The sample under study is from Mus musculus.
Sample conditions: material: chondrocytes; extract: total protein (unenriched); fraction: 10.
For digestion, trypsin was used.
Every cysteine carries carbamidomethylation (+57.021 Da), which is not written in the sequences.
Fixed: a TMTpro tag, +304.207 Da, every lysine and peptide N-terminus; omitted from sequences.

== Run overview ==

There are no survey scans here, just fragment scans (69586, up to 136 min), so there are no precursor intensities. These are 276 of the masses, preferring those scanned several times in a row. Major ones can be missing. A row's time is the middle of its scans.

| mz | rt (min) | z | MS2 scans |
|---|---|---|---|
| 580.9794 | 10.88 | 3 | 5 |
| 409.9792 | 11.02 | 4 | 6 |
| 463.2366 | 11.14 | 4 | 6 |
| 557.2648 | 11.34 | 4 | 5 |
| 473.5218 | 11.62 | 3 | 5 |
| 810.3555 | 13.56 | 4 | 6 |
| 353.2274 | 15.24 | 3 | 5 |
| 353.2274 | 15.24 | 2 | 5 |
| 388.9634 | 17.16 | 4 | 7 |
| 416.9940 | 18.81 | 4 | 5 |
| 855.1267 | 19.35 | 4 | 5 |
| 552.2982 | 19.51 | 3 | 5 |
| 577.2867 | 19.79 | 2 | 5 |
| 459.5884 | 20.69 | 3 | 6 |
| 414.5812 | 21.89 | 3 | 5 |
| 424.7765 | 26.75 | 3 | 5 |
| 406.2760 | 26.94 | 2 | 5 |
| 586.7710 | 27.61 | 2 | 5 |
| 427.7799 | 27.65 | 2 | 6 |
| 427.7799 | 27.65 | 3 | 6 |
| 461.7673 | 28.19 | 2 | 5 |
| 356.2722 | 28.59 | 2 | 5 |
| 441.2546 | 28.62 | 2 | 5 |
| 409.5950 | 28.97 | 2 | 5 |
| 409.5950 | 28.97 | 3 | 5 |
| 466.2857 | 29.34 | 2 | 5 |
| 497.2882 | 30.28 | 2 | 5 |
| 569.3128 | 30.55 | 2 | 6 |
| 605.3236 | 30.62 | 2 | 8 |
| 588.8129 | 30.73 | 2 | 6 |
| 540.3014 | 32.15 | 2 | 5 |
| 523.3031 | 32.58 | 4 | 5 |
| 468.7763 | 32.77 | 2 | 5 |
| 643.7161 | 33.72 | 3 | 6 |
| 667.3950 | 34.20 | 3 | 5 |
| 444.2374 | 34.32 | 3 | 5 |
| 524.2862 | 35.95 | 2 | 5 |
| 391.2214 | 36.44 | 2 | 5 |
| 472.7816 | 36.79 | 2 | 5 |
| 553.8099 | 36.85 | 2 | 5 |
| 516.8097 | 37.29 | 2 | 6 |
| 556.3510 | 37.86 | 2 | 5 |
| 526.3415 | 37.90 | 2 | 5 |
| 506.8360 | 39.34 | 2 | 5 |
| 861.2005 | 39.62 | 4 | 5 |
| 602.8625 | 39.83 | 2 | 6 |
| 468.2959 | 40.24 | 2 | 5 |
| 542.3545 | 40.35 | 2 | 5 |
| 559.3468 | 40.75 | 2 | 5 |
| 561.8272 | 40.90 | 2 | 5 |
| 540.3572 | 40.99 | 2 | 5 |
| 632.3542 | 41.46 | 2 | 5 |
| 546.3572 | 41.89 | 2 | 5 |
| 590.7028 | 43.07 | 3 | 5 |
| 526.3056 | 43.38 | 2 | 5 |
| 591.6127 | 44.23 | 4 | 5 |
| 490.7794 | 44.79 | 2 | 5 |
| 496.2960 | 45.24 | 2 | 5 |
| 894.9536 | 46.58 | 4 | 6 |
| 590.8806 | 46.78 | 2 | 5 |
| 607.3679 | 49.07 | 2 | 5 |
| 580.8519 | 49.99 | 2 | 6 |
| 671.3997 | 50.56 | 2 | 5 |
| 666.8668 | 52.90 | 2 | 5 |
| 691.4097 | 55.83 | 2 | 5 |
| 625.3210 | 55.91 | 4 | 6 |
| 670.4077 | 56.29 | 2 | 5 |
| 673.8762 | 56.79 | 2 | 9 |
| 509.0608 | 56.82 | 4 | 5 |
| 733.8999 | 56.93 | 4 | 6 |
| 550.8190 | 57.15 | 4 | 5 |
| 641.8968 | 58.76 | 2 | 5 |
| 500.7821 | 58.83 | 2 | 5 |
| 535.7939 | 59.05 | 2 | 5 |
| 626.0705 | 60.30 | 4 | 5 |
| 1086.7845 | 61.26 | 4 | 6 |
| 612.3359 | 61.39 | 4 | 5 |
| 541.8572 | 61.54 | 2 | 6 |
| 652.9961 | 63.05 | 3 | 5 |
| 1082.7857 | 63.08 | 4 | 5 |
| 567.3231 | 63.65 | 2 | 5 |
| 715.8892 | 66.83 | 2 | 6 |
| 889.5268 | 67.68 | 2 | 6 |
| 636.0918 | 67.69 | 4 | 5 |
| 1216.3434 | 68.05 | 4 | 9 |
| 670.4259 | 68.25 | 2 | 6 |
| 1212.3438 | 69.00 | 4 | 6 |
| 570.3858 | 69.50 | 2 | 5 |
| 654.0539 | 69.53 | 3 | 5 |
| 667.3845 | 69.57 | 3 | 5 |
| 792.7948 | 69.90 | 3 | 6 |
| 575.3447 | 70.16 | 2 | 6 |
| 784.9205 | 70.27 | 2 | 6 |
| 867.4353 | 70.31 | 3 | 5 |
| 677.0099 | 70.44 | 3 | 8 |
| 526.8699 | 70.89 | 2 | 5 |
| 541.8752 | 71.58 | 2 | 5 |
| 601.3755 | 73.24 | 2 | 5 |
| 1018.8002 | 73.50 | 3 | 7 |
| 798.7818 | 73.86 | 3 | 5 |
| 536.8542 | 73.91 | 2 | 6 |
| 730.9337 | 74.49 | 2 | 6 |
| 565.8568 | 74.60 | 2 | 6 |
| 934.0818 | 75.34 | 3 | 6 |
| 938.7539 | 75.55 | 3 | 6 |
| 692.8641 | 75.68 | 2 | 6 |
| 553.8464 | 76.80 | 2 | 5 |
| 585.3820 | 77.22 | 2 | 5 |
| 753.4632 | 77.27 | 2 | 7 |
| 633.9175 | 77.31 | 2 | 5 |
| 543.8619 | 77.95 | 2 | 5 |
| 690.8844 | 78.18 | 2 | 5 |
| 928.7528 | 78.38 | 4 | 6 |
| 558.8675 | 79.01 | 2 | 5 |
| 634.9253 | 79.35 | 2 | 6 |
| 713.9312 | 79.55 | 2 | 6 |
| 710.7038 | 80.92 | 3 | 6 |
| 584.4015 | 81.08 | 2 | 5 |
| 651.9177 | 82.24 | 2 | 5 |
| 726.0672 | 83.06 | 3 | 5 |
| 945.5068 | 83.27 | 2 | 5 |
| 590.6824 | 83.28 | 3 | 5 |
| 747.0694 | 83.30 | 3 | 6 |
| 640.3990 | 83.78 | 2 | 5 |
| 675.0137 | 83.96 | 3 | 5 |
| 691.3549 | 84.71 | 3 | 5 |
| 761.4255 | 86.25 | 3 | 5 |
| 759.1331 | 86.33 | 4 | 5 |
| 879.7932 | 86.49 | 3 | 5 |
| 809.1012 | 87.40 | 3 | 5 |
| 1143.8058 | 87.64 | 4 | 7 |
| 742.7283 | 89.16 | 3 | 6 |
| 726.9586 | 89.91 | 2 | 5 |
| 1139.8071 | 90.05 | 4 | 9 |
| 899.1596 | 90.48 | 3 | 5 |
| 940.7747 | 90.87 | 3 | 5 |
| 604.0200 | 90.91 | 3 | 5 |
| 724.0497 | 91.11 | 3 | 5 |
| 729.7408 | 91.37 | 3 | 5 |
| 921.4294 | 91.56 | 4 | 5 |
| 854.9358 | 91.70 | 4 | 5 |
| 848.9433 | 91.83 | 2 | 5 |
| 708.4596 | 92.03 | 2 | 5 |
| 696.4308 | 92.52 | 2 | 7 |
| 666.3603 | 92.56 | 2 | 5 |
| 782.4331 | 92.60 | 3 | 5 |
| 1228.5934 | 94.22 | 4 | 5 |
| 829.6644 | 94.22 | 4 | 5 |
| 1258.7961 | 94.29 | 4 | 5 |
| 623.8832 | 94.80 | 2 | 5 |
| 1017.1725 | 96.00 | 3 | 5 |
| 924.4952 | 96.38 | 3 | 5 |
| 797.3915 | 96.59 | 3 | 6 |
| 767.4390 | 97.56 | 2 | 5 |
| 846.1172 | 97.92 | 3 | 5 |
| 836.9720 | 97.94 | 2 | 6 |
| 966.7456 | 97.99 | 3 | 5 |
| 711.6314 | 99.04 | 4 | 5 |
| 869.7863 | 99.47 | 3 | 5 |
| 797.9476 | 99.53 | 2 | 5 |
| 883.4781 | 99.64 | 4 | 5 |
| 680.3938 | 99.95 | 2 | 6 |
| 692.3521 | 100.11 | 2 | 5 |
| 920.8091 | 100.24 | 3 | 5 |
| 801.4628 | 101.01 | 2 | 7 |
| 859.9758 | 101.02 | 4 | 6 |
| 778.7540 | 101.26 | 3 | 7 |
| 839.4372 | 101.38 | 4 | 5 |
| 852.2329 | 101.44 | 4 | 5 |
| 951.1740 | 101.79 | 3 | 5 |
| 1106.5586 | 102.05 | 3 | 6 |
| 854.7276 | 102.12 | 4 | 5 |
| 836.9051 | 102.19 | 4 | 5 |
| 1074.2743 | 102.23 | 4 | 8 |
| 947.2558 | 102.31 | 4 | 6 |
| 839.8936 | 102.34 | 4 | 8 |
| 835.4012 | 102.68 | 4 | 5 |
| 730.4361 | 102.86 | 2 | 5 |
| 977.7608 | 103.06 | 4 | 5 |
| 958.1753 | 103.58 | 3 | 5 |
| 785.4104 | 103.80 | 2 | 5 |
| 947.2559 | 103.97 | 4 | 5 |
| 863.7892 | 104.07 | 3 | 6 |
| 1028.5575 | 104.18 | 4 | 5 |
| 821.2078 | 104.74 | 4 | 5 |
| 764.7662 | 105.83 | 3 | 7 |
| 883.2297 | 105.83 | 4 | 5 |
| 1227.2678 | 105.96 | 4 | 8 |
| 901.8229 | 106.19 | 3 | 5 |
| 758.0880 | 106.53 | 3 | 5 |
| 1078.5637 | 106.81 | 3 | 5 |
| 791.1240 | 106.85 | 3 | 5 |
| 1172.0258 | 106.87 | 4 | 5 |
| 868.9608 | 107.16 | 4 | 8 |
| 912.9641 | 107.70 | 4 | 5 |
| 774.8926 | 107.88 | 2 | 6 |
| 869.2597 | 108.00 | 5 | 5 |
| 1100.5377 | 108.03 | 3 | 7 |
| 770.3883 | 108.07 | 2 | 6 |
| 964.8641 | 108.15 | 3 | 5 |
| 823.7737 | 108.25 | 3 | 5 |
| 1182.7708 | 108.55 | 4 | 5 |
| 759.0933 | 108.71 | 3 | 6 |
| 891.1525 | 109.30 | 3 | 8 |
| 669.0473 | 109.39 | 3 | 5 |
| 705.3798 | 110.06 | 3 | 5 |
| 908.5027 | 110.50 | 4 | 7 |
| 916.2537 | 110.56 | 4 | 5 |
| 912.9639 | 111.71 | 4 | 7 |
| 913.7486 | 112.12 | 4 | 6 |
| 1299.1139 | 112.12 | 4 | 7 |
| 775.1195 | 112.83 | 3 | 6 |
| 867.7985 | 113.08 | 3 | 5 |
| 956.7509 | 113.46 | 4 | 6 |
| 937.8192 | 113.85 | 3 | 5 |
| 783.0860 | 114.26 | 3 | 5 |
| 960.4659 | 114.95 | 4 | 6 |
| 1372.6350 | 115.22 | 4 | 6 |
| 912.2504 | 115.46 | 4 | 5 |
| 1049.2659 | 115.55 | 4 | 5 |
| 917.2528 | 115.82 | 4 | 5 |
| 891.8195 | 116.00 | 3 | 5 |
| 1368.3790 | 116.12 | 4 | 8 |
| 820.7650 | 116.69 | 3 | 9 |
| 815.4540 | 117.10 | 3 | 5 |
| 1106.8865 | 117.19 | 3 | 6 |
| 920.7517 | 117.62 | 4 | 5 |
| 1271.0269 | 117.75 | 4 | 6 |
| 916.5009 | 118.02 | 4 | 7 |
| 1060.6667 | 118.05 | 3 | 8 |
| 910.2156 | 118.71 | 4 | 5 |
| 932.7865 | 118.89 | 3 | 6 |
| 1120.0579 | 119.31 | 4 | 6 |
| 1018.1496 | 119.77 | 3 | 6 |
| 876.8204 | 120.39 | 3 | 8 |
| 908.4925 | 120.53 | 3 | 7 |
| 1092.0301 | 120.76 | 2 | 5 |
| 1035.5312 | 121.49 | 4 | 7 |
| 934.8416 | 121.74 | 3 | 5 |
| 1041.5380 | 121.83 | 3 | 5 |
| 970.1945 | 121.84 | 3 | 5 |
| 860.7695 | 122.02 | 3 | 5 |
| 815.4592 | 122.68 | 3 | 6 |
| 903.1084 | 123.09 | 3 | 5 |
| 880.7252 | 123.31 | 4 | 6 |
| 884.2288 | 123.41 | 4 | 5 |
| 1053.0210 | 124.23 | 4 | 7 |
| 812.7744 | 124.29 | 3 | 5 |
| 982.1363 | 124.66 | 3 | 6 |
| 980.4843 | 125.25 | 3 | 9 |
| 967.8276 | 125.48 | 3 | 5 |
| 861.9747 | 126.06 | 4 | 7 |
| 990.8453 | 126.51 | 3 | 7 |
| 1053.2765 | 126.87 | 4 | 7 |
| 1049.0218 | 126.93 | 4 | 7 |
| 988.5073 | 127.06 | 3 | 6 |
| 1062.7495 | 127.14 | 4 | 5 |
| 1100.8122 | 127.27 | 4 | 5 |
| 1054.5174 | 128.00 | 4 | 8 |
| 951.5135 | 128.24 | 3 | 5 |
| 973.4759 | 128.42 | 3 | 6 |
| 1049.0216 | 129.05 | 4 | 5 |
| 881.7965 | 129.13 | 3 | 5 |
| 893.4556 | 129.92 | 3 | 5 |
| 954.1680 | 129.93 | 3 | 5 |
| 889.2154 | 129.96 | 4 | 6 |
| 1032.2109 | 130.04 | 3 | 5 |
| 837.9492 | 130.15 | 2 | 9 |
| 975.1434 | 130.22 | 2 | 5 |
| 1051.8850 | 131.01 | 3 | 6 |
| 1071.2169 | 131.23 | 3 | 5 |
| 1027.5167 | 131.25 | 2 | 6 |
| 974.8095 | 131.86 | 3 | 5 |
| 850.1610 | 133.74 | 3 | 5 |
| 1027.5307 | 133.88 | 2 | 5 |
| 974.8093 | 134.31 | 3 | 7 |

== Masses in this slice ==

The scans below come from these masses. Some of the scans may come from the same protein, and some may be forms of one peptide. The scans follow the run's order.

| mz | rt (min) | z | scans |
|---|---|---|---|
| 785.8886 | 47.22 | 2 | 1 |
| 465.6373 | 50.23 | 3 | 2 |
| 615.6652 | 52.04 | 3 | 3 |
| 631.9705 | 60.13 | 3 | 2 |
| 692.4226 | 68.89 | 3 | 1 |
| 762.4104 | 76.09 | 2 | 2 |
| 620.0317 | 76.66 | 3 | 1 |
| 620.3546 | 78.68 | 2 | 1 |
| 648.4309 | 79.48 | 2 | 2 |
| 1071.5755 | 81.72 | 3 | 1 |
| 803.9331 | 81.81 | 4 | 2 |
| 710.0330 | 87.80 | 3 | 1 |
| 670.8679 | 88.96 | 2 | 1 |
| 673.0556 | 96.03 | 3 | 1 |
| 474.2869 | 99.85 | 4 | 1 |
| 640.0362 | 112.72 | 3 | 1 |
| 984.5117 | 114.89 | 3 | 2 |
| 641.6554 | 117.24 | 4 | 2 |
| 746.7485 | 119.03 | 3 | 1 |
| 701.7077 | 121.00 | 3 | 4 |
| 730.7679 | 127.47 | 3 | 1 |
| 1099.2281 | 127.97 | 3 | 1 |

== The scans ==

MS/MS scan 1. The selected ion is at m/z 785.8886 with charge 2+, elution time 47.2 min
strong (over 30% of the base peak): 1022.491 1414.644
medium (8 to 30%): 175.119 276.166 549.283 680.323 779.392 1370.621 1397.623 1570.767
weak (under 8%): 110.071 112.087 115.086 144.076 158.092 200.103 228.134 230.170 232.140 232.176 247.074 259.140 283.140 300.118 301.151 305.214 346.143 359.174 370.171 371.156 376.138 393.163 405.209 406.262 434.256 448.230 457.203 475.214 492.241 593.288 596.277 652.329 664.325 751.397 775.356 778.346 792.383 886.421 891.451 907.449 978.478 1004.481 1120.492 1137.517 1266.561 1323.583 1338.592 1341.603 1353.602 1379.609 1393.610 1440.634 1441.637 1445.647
Potential peptides:
1. EDMVQATSETR | very strong, 99%
Source protein: Integrin alpha-2 (Itga2, Q62469)
Peak annotations: 112.087 is imm. R-NH3, 158.092 is y1-NH3, 175.119 is y1, 200.103 is int(QA), 228.134 is int(VQ), 247.074 is int(DM), 259.140 is y2-NH3, 276.166 is y2, 283.140 is int(QAT-H2O), 301.151 is int(QAT), 305.214 is tag ion, 346.143 is int(DMV), 359.174 is int(MVQ), 405.209 is y3, 406.262 is a1, 434.256 is b1, 475.214 is y4-NH3, 492.241 is y4, 549.283 is b2, 593.288 is y5, 652.329 is a3, 664.325 is y6, 680.323 is b3, 751.397 is a4, 775.356 is y7-NH3, 779.392 is b4, 792.383 is y7, 891.451 is y8, 907.449 is b5, 978.478 is b6, 1004.481 is y9-H2O, 1022.491 is y9, 1120.492 is y10-NH3, 1137.517 is y10, 1570.767 is precursor

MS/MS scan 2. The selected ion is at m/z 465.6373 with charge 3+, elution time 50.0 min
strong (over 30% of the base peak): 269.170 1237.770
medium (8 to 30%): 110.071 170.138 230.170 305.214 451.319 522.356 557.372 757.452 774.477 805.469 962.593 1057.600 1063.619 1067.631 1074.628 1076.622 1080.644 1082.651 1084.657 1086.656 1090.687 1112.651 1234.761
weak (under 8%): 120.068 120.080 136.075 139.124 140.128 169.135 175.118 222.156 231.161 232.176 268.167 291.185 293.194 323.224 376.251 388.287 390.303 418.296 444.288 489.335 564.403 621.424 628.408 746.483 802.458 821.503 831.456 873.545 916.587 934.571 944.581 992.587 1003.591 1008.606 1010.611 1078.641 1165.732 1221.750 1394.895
Potential peptides:
1. RIAEVAK | very strong, 99%
Source protein: Bifunctional 3'-phosphoadenosine 5'-phosphosulfate synthase 1 (Papss1, Q60967)
Peak annotations: 231.161 is b1^2+, 305.214 is tag ion, 323.224 is b3^2+, 451.319 is y1, 522.356 is y2, 557.372 is b2-NH3, 621.424 is y3, 628.408 is b3-NH3, 746.483 is a4, 757.452 is b4-NH3, 774.477 is b4, 821.503 is y5, 873.545 is b5, 916.587 is a6, 944.581 is b6, 1394.895 is precursor

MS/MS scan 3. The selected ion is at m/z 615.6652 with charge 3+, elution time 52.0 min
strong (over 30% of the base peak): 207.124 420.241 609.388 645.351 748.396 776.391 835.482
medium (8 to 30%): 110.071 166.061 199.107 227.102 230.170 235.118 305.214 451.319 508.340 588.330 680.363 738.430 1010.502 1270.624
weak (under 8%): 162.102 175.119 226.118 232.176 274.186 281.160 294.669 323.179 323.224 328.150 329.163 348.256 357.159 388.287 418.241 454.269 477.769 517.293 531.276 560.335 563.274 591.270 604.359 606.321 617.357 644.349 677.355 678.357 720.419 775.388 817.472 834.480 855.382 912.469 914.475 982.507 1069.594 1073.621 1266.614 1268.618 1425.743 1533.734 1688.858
Potential peptides:
1. DPAGMPHPETGK | very strong, 99%
Source protein: Bifunctional 3'-phosphoadenosine 5'-phosphosulfate synthase 1 (Papss1, Q60967)
Peak annotations: 110.071 is imm. H, 199.107 is int(PE-CO), 207.124 is int(PH-CO), 226.118 is int(PAG), 227.102 is int(PE), 235.118 is int(PH), 305.214 is tag ion, 328.150 is int(PET), 357.159 is int(PAGM), 418.241 is y5^2+, 420.241 is b1, 451.319 is y1, 477.769 is y6-H2O^2+, 508.340 is y2, 517.293 is b2, 560.335 is a3, 588.330 is b3, 591.270 is int(PAGMPH), 609.388 is y3, 617.357 is a4, 645.351 is b4, 720.419 is y4-H2O, 738.430 is y4, 748.396 is a5, 776.391 is b5, 817.472 is y5-H2O, 835.482 is y5, 982.507 is a7, 1010.502 is b7, 1069.594 is y7, 1425.743 is y11

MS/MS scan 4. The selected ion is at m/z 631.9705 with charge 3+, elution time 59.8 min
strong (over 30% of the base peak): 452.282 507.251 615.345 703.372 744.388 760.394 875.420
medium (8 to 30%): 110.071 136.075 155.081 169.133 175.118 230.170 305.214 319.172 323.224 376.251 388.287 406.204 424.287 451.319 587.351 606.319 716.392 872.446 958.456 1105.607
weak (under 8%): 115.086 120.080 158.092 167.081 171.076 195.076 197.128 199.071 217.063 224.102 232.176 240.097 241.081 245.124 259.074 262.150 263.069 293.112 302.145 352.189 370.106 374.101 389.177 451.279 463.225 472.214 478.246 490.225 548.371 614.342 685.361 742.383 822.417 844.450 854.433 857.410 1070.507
Potential peptides:
1. FYEQM[Oxidation]N[Deamidated]GPVTSGSR | very strong, 99%
Source protein: Elongation factor 1-delta (Eef1d, P57776)
Peak annotations: 120.080 is imm. F, 136.075 is imm. Y, 155.081 is int(GP), 158.092 is y1-NH3, 169.133 is int(PV-CO), 175.118 is y1, 197.128 is int(PV), 245.124 is y2-NH3, 262.150 is y2, 263.069 is int(M[Oxidation]N[Deamidated]), 293.112 is int(YE), 302.145 is y3-NH3, 305.214 is tag ion, 319.172 is y3, 352.189 is y7^2+, 389.177 is y4-NH3, 406.204 is y4, 424.287 is a1, 452.282 is b1, 490.225 is y5-NH3, 507.251 is y5, 587.351 is a2, 606.319 is y6, 615.345 is b2, 685.361 is y7-H2O, 703.372 is y7, 716.392 is a3, 742.383 is y8-H2O, 744.388 is b3, 760.394 is y8, 844.450 is a4, 854.433 is b4-H2O, 857.410 is y9-H2O, 872.446 is b4, 875.420 is y9, 958.456 is y10-CH4SO, 1070.507 is b6-CH4SO

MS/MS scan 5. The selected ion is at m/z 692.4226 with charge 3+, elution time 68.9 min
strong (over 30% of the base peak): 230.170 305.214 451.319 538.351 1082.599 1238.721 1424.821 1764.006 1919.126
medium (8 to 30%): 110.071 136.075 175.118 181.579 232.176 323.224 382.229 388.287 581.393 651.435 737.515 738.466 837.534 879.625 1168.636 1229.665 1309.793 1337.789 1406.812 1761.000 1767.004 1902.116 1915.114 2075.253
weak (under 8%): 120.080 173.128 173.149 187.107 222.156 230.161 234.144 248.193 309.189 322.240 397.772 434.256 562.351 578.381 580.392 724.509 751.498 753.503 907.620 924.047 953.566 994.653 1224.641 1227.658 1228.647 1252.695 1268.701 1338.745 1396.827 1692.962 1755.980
Potential peptides:
1. KGLSEDVSISK | very strong, 99%
Source protein: 116 kDa U5 small nuclear ribonucleoprotein component (Eftud2, O08810)
Peak annotations: 187.107 is int(VS), 305.214 is tag ion, 397.772 is b2^2+, 451.319 is y1, 538.351 is y2, 562.351 is b5^2+, 651.435 is y3, 737.515 is b1, 738.466 is y4, 837.534 is y5, 879.625 is a3, 907.620 is b3, 994.653 is b4, 1168.636 is y8, 1238.721 is b6, 1309.793 is a7, 1337.789 is b7, 1338.745 is y10, 1396.827 is a8, 1406.812 is b8-H2O, 1424.821 is b8, 2075.253 is precursor

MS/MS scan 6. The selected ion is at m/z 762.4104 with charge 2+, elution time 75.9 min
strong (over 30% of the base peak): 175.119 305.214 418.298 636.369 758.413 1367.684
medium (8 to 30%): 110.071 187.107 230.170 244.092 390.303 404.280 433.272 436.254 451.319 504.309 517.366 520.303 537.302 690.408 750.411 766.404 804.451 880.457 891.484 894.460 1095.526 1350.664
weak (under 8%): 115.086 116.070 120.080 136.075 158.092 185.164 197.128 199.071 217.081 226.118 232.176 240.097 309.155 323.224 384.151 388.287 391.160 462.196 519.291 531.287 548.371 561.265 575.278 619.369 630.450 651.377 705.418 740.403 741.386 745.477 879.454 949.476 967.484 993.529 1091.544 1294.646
Potential peptides:
1. QAFDQVLQDR | very strong, 99%
Source protein: Integrin alpha-2 (Itga2, Q62469)
Peak annotations: 120.080 is imm. F, 158.092 is y1-NH3, 175.119 is y1, 305.214 is tag ion, 391.160 is int(FDQ), 433.272 is b1, 462.196 is int(AFDQ), 504.309 is b2, 531.287 is y4, 651.377 is b3, 740.403 is y6-H2O, 741.386 is y6-NH3, 758.413 is y6, 766.404 is b4, 894.460 is b5, 993.529 is b6, 1091.544 is y9

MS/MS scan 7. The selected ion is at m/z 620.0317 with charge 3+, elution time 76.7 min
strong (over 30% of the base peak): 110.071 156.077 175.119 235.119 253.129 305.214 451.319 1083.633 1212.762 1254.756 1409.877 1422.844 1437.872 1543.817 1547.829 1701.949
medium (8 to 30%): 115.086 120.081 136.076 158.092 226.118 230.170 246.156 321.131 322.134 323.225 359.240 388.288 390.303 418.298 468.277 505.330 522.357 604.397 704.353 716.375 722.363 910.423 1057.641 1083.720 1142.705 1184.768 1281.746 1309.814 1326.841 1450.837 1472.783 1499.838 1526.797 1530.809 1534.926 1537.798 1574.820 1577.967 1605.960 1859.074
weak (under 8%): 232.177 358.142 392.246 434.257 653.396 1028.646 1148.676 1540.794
Potential peptides:
1. SIVIRPLEPQPAPH | very strong, 99%
Source protein: 116 kDa U5 small nuclear ribonucleoprotein component (Eftud2, O08810)
Peak annotations: 110.071 is imm. H, 156.077 is y1, 235.119 is y2-H2O, 253.129 is y2, 305.214 is tag ion, 392.246 is b1, 505.330 is b2, 604.397 is b3, 1083.720 is b7, 1184.768 is a8, 1212.762 is b8, 1309.814 is b9, 1409.877 is a10, 1437.872 is b10, 1534.926 is b11, 1577.967 is a12, 1605.960 is b12

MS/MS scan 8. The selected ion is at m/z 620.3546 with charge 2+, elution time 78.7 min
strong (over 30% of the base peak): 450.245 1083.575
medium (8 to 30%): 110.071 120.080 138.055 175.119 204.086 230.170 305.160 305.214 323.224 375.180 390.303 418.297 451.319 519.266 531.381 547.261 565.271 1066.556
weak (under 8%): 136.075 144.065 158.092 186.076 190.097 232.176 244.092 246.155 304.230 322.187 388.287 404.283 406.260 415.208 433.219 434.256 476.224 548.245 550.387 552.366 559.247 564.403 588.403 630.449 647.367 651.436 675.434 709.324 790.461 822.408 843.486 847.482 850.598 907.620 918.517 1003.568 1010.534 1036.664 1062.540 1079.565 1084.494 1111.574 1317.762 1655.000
Potential peptides:
1. ILGSN[Deamidated]GAFR | very strong, 99%
Source protein: Integrin alpha-2 (Itga2, Q62469)
Peak annotations: 120.080 is imm. F, 158.092 is y1-NH3, 175.119 is y1, 244.092 is int(N[Deamidated]GA), 305.160 is y2-NH3, 305.214 is tag ion, 322.187 is y2, 390.303 is a1, 418.297 is b1, 433.219 is y4-NH3, 450.245 is y4, 531.381 is b2, 548.245 is y5-NH3, 565.271 is y5, 588.403 is b3, 675.434 is b4, 709.324 is y7, 790.461 is b5, 822.408 is y8, 847.482 is b6, 918.517 is b7

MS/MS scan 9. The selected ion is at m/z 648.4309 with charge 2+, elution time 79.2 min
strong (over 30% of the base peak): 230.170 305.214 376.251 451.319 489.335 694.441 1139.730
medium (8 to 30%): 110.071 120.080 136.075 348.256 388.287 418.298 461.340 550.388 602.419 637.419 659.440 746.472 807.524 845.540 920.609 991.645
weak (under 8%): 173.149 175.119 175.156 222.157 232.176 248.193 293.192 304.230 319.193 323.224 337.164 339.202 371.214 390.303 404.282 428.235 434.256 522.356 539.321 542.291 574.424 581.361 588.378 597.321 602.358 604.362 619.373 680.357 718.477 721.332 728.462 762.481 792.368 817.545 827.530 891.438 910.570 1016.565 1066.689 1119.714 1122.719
Potential peptides:
1. ALLGSVK | very strong, 99%
Source protein: 116 kDa U5 small nuclear ribonucleoprotein component (Eftud2, O08810)
Peak annotations: 305.214 is tag ion, 348.256 is a1, 376.251 is b1, 451.319 is y1, 461.340 is a2, 489.335 is b2, 550.388 is y2, 574.424 is a3, 602.419 is b3, 637.419 is y3, 659.440 is b4, 694.441 is y4, 718.477 is a5, 728.462 is b5-H2O, 746.472 is b5, 807.524 is y5, 817.545 is a6, 827.530 is b6-H2O, 845.540 is b6, 920.609 is y6

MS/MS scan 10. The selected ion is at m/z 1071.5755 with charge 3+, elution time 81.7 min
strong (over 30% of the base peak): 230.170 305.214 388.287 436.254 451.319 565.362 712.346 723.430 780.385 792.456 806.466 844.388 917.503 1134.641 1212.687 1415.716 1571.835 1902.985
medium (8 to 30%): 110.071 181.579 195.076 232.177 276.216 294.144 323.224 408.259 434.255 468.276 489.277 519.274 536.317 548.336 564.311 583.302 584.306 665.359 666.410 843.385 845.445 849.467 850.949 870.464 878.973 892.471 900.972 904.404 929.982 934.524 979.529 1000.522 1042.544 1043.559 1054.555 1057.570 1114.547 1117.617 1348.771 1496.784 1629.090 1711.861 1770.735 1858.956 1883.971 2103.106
Potential peptides:
1. MQTDKPFDQTTISLQM[Oxidation]GTNK | very strong, 99%
Source protein: Calponin-3 (Cnn3, Q9DAW9)
Peak annotations: 305.214 is tag ion, 408.259 is a1, 436.254 is b1, 451.319 is y1, 536.317 is a2, 548.336 is y2-NH3, 564.311 is b2, 565.362 is y2, 665.359 is b3, 666.410 is y3, 723.430 is y4, 780.385 is b4, 792.456 is int(DKPF), 806.466 is y5-CH4SO, 870.464 is y5, 900.972 is b10^2+, 934.524 is y6-CH4SO, 1042.544 is b13-H2O^2+, 1134.641 is y8-CH4SO, 1212.687 is b5, 1348.771 is y10-CH4SO, 1496.784 is y11-NH3, 1571.835 is b8, 1883.971 is b11-H2O

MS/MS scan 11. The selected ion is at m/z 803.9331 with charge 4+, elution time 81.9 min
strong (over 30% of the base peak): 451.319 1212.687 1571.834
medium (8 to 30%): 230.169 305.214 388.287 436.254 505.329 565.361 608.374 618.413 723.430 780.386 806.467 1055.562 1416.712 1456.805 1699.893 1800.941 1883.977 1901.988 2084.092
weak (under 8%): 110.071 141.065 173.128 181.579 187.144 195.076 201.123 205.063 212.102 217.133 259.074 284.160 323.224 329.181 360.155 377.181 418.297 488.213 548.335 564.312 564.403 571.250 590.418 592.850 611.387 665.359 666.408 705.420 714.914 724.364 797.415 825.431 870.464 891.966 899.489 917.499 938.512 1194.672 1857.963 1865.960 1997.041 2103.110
The same neutral mass as scan 10, at another charge and at about the same time. Recurring here: that scan's b4, b5, b8, y1, y2, y3, y4 and y5.
Potential peptides:
1. MQTDKPFDQTTISLQM[Oxidation]GTNK | very strong, 99%
Source protein: Calponin-3 (Cnn3, Q9DAW9)
Peak annotations: 173.128 is int(IS-CO), 201.123 is int(IS), 205.063 is int(M[Oxidation]G), 305.214 is tag ion, 329.181 is int(SLQ), 360.155 is int(PFD), 436.254 is b1, 451.319 is y1, 488.213 is int(PFDQ), 548.335 is y2-NH3, 564.312 is b2, 565.361 is y2, 665.359 is b3, 666.408 is y3, 705.420 is y4-H2O, 723.430 is y4, 780.386 is b4, 806.467 is y5-CH4SO, 870.464 is y5, 891.966 is b10-H2O^2+, 1194.672 is b5-H2O, 1212.687 is b5, 1456.805 is b7, 1571.834 is b8, 1699.893 is b9, 1800.941 is b10, 1883.977 is b11-H2O, 1901.988 is b11, 2084.092 is b13-H2O

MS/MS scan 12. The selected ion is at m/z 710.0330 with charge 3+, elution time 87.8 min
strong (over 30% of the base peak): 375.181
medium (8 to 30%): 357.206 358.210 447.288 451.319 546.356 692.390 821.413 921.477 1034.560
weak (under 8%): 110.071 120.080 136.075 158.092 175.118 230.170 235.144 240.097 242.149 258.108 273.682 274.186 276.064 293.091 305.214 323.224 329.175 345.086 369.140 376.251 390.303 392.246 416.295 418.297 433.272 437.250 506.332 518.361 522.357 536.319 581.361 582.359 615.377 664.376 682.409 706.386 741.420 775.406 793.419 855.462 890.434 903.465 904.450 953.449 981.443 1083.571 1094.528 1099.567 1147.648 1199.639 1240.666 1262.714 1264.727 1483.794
Potential peptides:
1. AAVCDCILQEQVYVR | very strong, 99%
Source protein: Large ribosomal subunit protein mL65 (Mrps30, Q9D0G0)
Peak annotations: 136.075 is imm. Y, 158.092 is y1-NH3, 175.118 is y1, 274.186 is y2, 305.214 is tag ion, 376.251 is b1, 437.250 is y3, 447.288 is b2, 518.361 is a3, 536.319 is y4, 546.356 is b3, 664.376 is y5, 706.386 is b4, 775.406 is y6-H2O, 793.419 is y6, 821.413 is b5, 903.465 is y7-H2O, 904.450 is y7-NH3, 921.477 is y7, 953.449 is a6, 981.443 is b6, 1034.560 is y8, 1094.528 is b7, 1147.648 is y9

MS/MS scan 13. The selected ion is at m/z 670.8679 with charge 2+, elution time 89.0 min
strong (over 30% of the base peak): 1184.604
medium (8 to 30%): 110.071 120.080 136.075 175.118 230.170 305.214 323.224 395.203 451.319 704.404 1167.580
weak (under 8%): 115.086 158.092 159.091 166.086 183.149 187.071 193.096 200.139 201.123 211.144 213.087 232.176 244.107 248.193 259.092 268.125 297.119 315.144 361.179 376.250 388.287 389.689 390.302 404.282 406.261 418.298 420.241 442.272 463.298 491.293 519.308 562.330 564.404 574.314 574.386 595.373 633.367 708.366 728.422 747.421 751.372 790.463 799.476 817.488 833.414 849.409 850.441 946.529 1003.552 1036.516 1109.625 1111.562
Potential peptides:
1. WAAALEGYR | very strong, 99%
Source protein: GA-binding protein alpha chain (Gabpa, Q00422)
Peak annotations: 136.075 is imm. Y, 158.092 is y1-NH3, 159.091 is imm. W, 175.118 is y1, 305.214 is tag ion, 395.203 is y3, 463.298 is a1, 491.293 is b1, 562.330 is b2, 633.367 is b3, 704.404 is b4, 708.366 is y6, 799.476 is b5-H2O, 817.488 is b5, 833.414 is y8-NH3, 850.441 is y8, 946.529 is b6, 1003.552 is b7

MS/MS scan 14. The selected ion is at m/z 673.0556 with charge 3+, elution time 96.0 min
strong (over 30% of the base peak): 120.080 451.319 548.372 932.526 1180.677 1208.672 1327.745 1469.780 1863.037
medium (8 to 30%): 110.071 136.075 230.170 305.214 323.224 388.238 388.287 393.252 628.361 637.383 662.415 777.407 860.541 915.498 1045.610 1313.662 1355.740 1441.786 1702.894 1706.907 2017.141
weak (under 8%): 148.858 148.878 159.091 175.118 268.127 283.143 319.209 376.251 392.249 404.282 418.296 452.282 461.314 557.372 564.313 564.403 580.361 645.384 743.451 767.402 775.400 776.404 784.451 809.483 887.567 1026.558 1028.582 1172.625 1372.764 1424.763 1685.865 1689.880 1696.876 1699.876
Potential peptides:
1. RLWGDIYFNPK | very strong, 99%
Source protein: 116 kDa U5 small nuclear ribonucleoprotein component (Eftud2, O08810)
Peak annotations: 120.080 is imm. F, 136.075 is imm. Y, 159.091 is imm. W, 305.214 is tag ion, 451.319 is y1, 461.314 is b1, 548.372 is y2, 557.372 is b2-NH3, 645.384 is y3-NH3, 662.415 is y3, 743.451 is b3-NH3, 809.483 is y4, 915.498 is b5-NH3, 932.526 is b5, 1028.582 is b6-NH3, 1045.610 is b6, 1180.677 is a7, 1208.672 is b7, 1327.745 is a8, 1355.740 is b8, 1441.786 is a9, 1469.780 is b9, 2017.141 is precursor

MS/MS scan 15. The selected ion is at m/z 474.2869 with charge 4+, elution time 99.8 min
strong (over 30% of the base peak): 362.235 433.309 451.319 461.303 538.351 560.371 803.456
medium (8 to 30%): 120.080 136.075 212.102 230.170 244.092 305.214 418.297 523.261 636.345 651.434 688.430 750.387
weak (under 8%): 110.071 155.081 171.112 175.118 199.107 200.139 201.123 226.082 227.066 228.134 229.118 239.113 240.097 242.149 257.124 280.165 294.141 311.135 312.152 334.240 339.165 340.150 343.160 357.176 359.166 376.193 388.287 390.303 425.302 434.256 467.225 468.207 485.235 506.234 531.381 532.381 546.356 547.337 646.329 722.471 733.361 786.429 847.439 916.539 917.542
Potential peptides:
1. GVVQDLQQAISK | very strong, 99%
Source protein: Elongation factor 1-delta (Eef1d, P57776)
Peak annotations: 200.139 is int(VQ-CO), 201.123 is int(IS), 228.134 is int(VQ), 229.118 is int(DL), 242.149 is int(LQ), 244.092 is int(QD), 257.124 is int(QQ), 305.214 is tag ion, 334.240 is a1, 343.160 is int(VQD), 357.176 is int(QDL), 362.235 is b1, 433.309 is a2, 451.319 is y1, 461.303 is b2, 485.235 is int(QDLQ), 532.381 is a3, 538.351 is y2, 560.371 is b3, 651.434 is y3, 688.430 is b4, 722.471 is y4, 786.429 is b5-NH3, 803.456 is b5, 916.539 is b6

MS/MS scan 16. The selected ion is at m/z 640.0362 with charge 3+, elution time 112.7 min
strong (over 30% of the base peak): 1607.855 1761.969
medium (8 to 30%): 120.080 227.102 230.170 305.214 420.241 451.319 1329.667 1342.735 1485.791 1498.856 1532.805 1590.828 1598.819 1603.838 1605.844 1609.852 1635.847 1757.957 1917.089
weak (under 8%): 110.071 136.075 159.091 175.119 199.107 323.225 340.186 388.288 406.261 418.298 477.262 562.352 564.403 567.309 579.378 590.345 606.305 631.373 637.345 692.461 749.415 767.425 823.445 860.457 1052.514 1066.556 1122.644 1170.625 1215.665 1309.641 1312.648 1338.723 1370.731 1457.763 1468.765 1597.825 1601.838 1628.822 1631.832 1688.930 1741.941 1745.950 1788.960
Potential peptides:
1. DGIILCELINK with a sodium ion in place of a proton (+21.982 Da); the site is not settled | very weak, 30%
Source protein: Calponin-3 (Cnn3, Q9DAW9), if the peptide is right
Peak annotations: 305.214 is tag ion, 420.241 is b1, 451.319 is y1, 477.262 is b2, 562.352 is a3, 590.345 is b3, 1215.665 is y7, 1498.856 is y10

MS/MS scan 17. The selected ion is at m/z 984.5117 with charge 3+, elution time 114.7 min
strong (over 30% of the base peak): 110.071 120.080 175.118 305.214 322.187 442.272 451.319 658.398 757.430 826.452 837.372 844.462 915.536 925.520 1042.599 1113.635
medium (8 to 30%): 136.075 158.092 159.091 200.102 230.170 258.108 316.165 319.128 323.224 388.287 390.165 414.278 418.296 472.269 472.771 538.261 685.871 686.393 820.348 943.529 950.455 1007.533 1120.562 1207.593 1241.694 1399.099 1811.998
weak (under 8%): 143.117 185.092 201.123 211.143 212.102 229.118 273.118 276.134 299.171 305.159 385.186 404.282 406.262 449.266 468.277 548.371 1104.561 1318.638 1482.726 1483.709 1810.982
Potential peptides:
1. HPFASVVAQEVFQSGIIPSDTDFR | very strong, 99%
Source protein: Endoplasmic reticulum metallopeptidase 1 (Ermp1, Q3UVK0)
Peak annotations: 110.071 is imm. H, 120.080 is imm. F, 158.092 is y1-NH3, 175.118 is y1, 185.092 is int(PS), 200.102 is int(AQ), 201.123 is int(EV-CO), 211.143 is int(IP), 229.118 is int(EV), 258.108 is int(QE), 273.118 is int(QSG), 276.134 is int(FQ), 299.171 is int(VAQ), 305.159 is y2-NH3, 305.214 is tag ion, 316.165 is int(PFA), 322.187 is y2, 414.278 is a1, 442.272 is b1, 472.269 is b6^2+, 472.771 is b6^2+ 13C, 538.261 is y4, 658.398 is a3, 685.871 is b10^2+, 686.393 is b3, 757.430 is b4, 820.348 is y7-NH3, 826.452 is b5-H2O, 837.372 is y7, 844.462 is b5, 915.536 is a6, 925.520 is b6-H2O, 943.529 is b6, 950.455 is y8, 1042.599 is b7, 1113.635 is b8, 1120.562 is y10, 1207.593 is y11, 1241.694 is b9, 1482.726 is y13

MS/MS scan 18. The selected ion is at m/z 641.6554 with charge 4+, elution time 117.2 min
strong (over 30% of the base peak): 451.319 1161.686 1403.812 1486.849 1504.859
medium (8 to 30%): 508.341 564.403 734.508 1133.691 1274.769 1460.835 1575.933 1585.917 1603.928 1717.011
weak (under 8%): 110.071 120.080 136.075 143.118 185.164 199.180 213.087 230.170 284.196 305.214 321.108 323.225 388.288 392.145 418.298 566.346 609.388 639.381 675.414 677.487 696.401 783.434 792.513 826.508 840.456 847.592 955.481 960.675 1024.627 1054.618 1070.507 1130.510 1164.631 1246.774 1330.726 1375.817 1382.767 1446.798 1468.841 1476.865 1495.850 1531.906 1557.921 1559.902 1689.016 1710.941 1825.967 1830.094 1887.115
Potential peptides:
1. ILIDSIQRAGDNILAVLK isolated at M+3 | moderate, 80%
Source protein: Endoplasmic reticulum metallopeptidase 1 (Ermp1, Q3UVK0), if the peptide is right
Peak annotations: 284.196 is int(LAV), 305.214 is tag ion, 418.298 is b1, 451.319 is y1, 564.403 is y2, 734.508 is y4, 847.592 is y5, 960.675 is y6, 1246.774 is y9, 1468.841 is b11-H2O, 1486.849 is b11

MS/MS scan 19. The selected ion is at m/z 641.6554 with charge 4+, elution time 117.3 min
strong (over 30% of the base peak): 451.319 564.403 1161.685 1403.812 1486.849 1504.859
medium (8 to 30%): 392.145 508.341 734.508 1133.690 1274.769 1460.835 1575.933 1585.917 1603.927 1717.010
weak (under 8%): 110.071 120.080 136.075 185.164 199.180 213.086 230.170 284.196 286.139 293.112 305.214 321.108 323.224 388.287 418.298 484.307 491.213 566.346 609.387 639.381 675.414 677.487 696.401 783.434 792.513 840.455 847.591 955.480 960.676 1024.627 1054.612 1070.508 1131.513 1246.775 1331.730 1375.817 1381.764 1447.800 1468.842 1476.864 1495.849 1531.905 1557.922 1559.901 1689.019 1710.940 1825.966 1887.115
Potential peptides:
1. ILIDSIQRAGDNILAVLK isolated at M+3 | moderate, 80%
Source protein: Endoplasmic reticulum metallopeptidase 1 (Ermp1, Q3UVK0), if the peptide is right
Peak annotations: 284.196 is int(LAV), 305.214 is tag ion, 418.298 is b1, 451.319 is y1, 564.403 is y2, 734.508 is y4, 847.591 is y5, 960.676 is y6, 1246.775 is y9, 1468.842 is b11-H2O, 1486.849 is b11

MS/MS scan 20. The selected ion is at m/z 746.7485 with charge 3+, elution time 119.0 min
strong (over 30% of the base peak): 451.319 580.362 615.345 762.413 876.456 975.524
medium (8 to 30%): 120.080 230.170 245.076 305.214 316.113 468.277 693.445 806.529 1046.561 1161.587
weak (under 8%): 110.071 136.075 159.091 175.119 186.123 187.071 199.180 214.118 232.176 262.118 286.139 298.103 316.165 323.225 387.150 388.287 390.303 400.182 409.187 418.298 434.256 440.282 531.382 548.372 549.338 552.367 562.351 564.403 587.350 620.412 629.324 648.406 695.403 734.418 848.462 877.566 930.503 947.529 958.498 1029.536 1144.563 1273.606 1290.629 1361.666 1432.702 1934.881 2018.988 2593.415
Potential peptides:
1. YFFNVADEAALLEK | very strong, 99%
Source protein: Integrin alpha-2 (Itga2, Q62469)
Peak annotations: 120.080 is imm. F, 136.075 is imm. Y, 186.123 is int(NV-CO), 187.071 is int(AD), 214.118 is int(NV), 245.076 is int(DE), 262.118 is int(FN), 286.139 is int(VAD), 298.103 is int(ADE-H2O), 305.214 is tag ion, 316.113 is int(ADE), 387.150 is int(ADEA), 400.182 is int(NVAD), 409.187 is int(FFN), 440.282 is a1, 451.319 is y1, 468.277 is b1, 562.351 is y2-H2O, 580.362 is y2, 587.350 is a2, 615.345 is b2, 693.445 is y3, 734.418 is a3, 762.413 is b3, 806.529 is y4, 848.462 is a4, 876.456 is b4, 877.566 is y5, 947.529 is a5, 958.498 is b5-NH3, 975.524 is b5, 1029.536 is b6-NH3, 1046.561 is b6, 1144.563 is b7-NH3, 1161.587 is b7, 1273.606 is b8-NH3, 1290.629 is b8, 1361.666 is b9, 1432.702 is b10

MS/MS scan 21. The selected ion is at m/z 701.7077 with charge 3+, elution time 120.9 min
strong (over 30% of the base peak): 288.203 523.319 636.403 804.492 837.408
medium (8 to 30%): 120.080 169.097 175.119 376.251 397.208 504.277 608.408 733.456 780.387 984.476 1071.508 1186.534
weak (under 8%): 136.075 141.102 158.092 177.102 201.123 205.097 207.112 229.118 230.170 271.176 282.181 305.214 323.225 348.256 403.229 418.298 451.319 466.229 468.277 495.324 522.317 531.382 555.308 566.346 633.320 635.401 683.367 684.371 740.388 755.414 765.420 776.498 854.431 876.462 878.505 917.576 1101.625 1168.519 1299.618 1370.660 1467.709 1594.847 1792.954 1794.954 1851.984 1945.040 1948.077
Potential peptides:
1. AFIPAIDSFGFETDLR | very strong, 99%
Source protein: 116 kDa U5 small nuclear ribonucleoprotein component (Eftud2, O08810)
Peak annotations: 120.080 is imm. F, 141.102 is int(PA-CO), 158.092 is y1-NH3, 169.097 is int(PA), 175.119 is y1, 177.102 is int(FG-CO), 201.123 is int(ID-CO), 205.097 is int(FG), 229.118 is int(ID), 271.176 is y2-NH3, 282.181 is int(IPA), 288.203 is y2, 305.214 is tag ion, 348.256 is a1, 376.251 is b1, 397.208 is int(PAID), 403.229 is y3, 495.324 is a2, 504.277 is y4, 523.319 is b2, 608.408 is a3, 633.320 is y5, 636.403 is b3, 733.456 is b4, 776.498 is a5, 780.387 is y6, 804.492 is b5, 837.408 is y7, 917.576 is b6, 984.476 is y8, 1071.508 is y9, 1101.625 is b8-H2O, 1168.519 is y10-H2O, 1186.534 is y10, 1299.618 is y11, 1370.660 is y12, 1467.709 is y13

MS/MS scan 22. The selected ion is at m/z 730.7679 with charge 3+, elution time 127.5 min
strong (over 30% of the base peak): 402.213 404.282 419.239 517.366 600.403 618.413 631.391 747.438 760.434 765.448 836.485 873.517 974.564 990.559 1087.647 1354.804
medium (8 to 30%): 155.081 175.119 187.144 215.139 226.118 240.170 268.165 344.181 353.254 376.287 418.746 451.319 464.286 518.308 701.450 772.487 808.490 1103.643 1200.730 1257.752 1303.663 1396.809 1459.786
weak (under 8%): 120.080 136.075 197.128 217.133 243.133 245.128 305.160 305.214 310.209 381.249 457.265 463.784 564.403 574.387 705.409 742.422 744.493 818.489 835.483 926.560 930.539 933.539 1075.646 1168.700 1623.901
Potential peptides:
1. VLTM[Oxidation]APGLITLEIVPFR | very strong, 99%
Source protein: Bifunctional 3'-phosphoadenosine 5'-phosphosulfate synthase 1 (Papss1, Q60967)
Peak annotations: 120.080 is imm. F, 155.081 is int(PG), 175.119 is y1, 187.144 is int(LT-CO), 197.128 is int(VP), 215.139 is int(LT), 217.133 is int(PF-CO), 226.118 is int(APG), 243.133 is int(LE), 245.128 is int(PF), 268.165 is int(PGL), 305.160 is y2-NH3, 305.214 is tag ion, 344.181 is int(TLE), 376.287 is a1, 381.249 is int(PGLI), 402.213 is y3-NH3, 404.282 is b1, 419.239 is y3, 457.265 is int(ITLE), 517.366 is b2, 518.308 is y4, 600.403 is b3-H2O, 618.413 is b3, 631.391 is y5, 701.450 is b4-CH4SO, 742.422 is y6-H2O, 747.438 is b4-H2O, 760.434 is y6, 765.448 is b4, 772.487 is b5-CH4SO, 808.490 is a5, 836.485 is b5, 873.517 is y7, 926.560 is b7-CH4SO, 933.539 is b6, 974.564 is y8, 990.559 is b7, 1075.646 is a8, 1087.647 is y9, 1103.643 is b8, 1200.730 is y10, 1257.752 is y11, 1354.804 is y12

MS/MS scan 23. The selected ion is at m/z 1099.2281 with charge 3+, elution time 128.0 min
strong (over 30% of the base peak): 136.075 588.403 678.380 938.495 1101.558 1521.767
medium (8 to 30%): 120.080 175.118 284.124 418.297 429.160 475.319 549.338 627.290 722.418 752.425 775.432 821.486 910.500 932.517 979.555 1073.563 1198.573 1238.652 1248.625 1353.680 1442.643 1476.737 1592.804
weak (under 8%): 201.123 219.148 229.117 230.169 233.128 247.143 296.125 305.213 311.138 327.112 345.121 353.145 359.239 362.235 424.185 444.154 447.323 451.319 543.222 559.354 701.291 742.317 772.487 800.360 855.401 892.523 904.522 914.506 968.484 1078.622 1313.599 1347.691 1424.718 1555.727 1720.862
Potential peptides:
1. LMEPYYFVEVQAPADCVSAVYTVLAR | very strong, 99%
Source protein: 116 kDa U5 small nuclear ribonucleoprotein component (Eftud2, O08810)
Peak annotations: 120.080 is imm. F, 136.075 is imm. Y, 175.118 is y1, 201.123 is int(TV), 219.148 is int(FV-CO), 229.117 is int(VE), 247.143 is int(FV), 284.124 is int(PAD), 305.213 is tag ion, 311.138 is int(YF), 359.239 is y3, 418.297 is b1, 424.185 is int(PYY), 444.154 is int(PADC), 543.222 is int(PADCV), 549.338 is b2, 559.354 is y5, 678.380 is b3, 722.418 is y6, 775.432 is b4, 821.486 is y7, 892.523 is y8, 910.500 is a5, 938.495 is b5, 979.555 is y9, 1073.563 is a6, 1078.622 is y10, 1101.558 is b6, 1238.652 is y11, 1248.625 is b7, 1347.691 is b8, 1353.680 is y12, 1424.718 is y13, 1476.737 is b9, 1521.767 is y14, 1592.804 is y15, 1720.862 is y16
Further peaks fit a co-eluting peptide: GLLPSCPSEDFSFIEDTEILDSAMYR [z=3] - 475.319 is b2, 588.403 is b3, 627.290 is y5, 742.317 is y6, 772.487 is b5, 855.401 is y7, 932.517 is b6, 968.484 is y8, 1198.573 is y10, 1313.599 is y11, 1442.643 is y12, 1555.727 is y13

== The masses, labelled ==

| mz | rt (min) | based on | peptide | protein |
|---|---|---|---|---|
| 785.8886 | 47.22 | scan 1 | EDMVQATSETR | Itga2 |
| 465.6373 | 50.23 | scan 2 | RIAEVAK | Papss1 |
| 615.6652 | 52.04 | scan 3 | DPAGMPHPETGK | Papss1 |
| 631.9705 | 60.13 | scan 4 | FYEQM[Oxidation]N[Deamidated]GPVTSGSR | Eef1d |
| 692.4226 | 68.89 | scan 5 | KGLSEDVSISK | Eftud2 |
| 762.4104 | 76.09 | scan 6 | QAFDQVLQDR | Itga2 |
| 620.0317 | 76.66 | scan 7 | SIVIRPLEPQPAPH | Eftud2 |
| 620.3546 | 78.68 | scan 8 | ILGSN[Deamidated]GAFR | Itga2 |
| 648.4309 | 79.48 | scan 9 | ALLGSVK | Eftud2 |
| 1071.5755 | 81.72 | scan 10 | MQTDKPFDQTTISLQM[Oxidation]GTNK | Cnn3 |
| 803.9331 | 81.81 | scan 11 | MQTDKPFDQTTISLQM[Oxidation]GTNK | Cnn3 |
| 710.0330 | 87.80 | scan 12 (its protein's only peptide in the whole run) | AAVCDCILQEQVYVR | Mrps30 (rests on one peptide) |
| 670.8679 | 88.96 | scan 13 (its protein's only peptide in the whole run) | WAAALEGYR | Gabpa (rests on one peptide) |
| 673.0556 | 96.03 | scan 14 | RLWGDIYFNPK | Eftud2 |
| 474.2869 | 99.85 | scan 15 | GVVQDLQQAISK | Eef1d |
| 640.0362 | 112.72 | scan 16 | DGIILCELINK with a sodium ion in place of a proton (+21.982 Da) (unlocalised) (only a guess) | Cnn3, if the peptide is right |
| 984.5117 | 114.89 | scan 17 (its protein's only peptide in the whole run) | HPFASVVAQEVFQSGIIPSDTDFR | Ermp1 (rests on one peptide) |
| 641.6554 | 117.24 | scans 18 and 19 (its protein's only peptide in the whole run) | ILIDSIQRAGDNILAVLK isolated at M+3 (uncertain) | Ermp1, if the peptide is right (rests on one peptide) |
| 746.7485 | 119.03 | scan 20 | YFFNVADEAALLEK | Itga2 |
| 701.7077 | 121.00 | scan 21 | AFIPAIDSFGFETDLR | Eftud2 |
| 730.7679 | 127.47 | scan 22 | VLTM[Oxidation]APGLITLEIVPFR | Papss1 |
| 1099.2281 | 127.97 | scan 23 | LMEPYYFVEVQAPADCVSAVYTVLAR | Eftud2 |

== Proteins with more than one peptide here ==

- Scans 1, 6, 8 and 20: 4 peptides of Integrin alpha-2 (Itga2, Q62469). These scans cover residues 230-240, 337-350, 419-428 and 601-609 of its 1178 residues.
- Scans 2, 3 and 22: 3 peptides of Bifunctional 3'-phosphoadenosine 5'-phosphosulfate synthase 1 (Papss1, Q60967). These scans cover residues 112-118, 523-534 and 545-561 of its 624 residues.
- Scans 4 and 15: 2 peptides of Elongation factor 1-delta (Eef1d, P57776). These scans cover residues 25-38 and 96-107 of its 281 residues.
- Scans 5, 7, 9, 14, 21 and 23: 6 peptides of 116 kDa U5 small nuclear ribonucleoprotein component (Eftud2, O08810). These scans cover residues 341-351, 756-762, 826-851, 872-887, 914-927 and 940-950 of its 971 residues.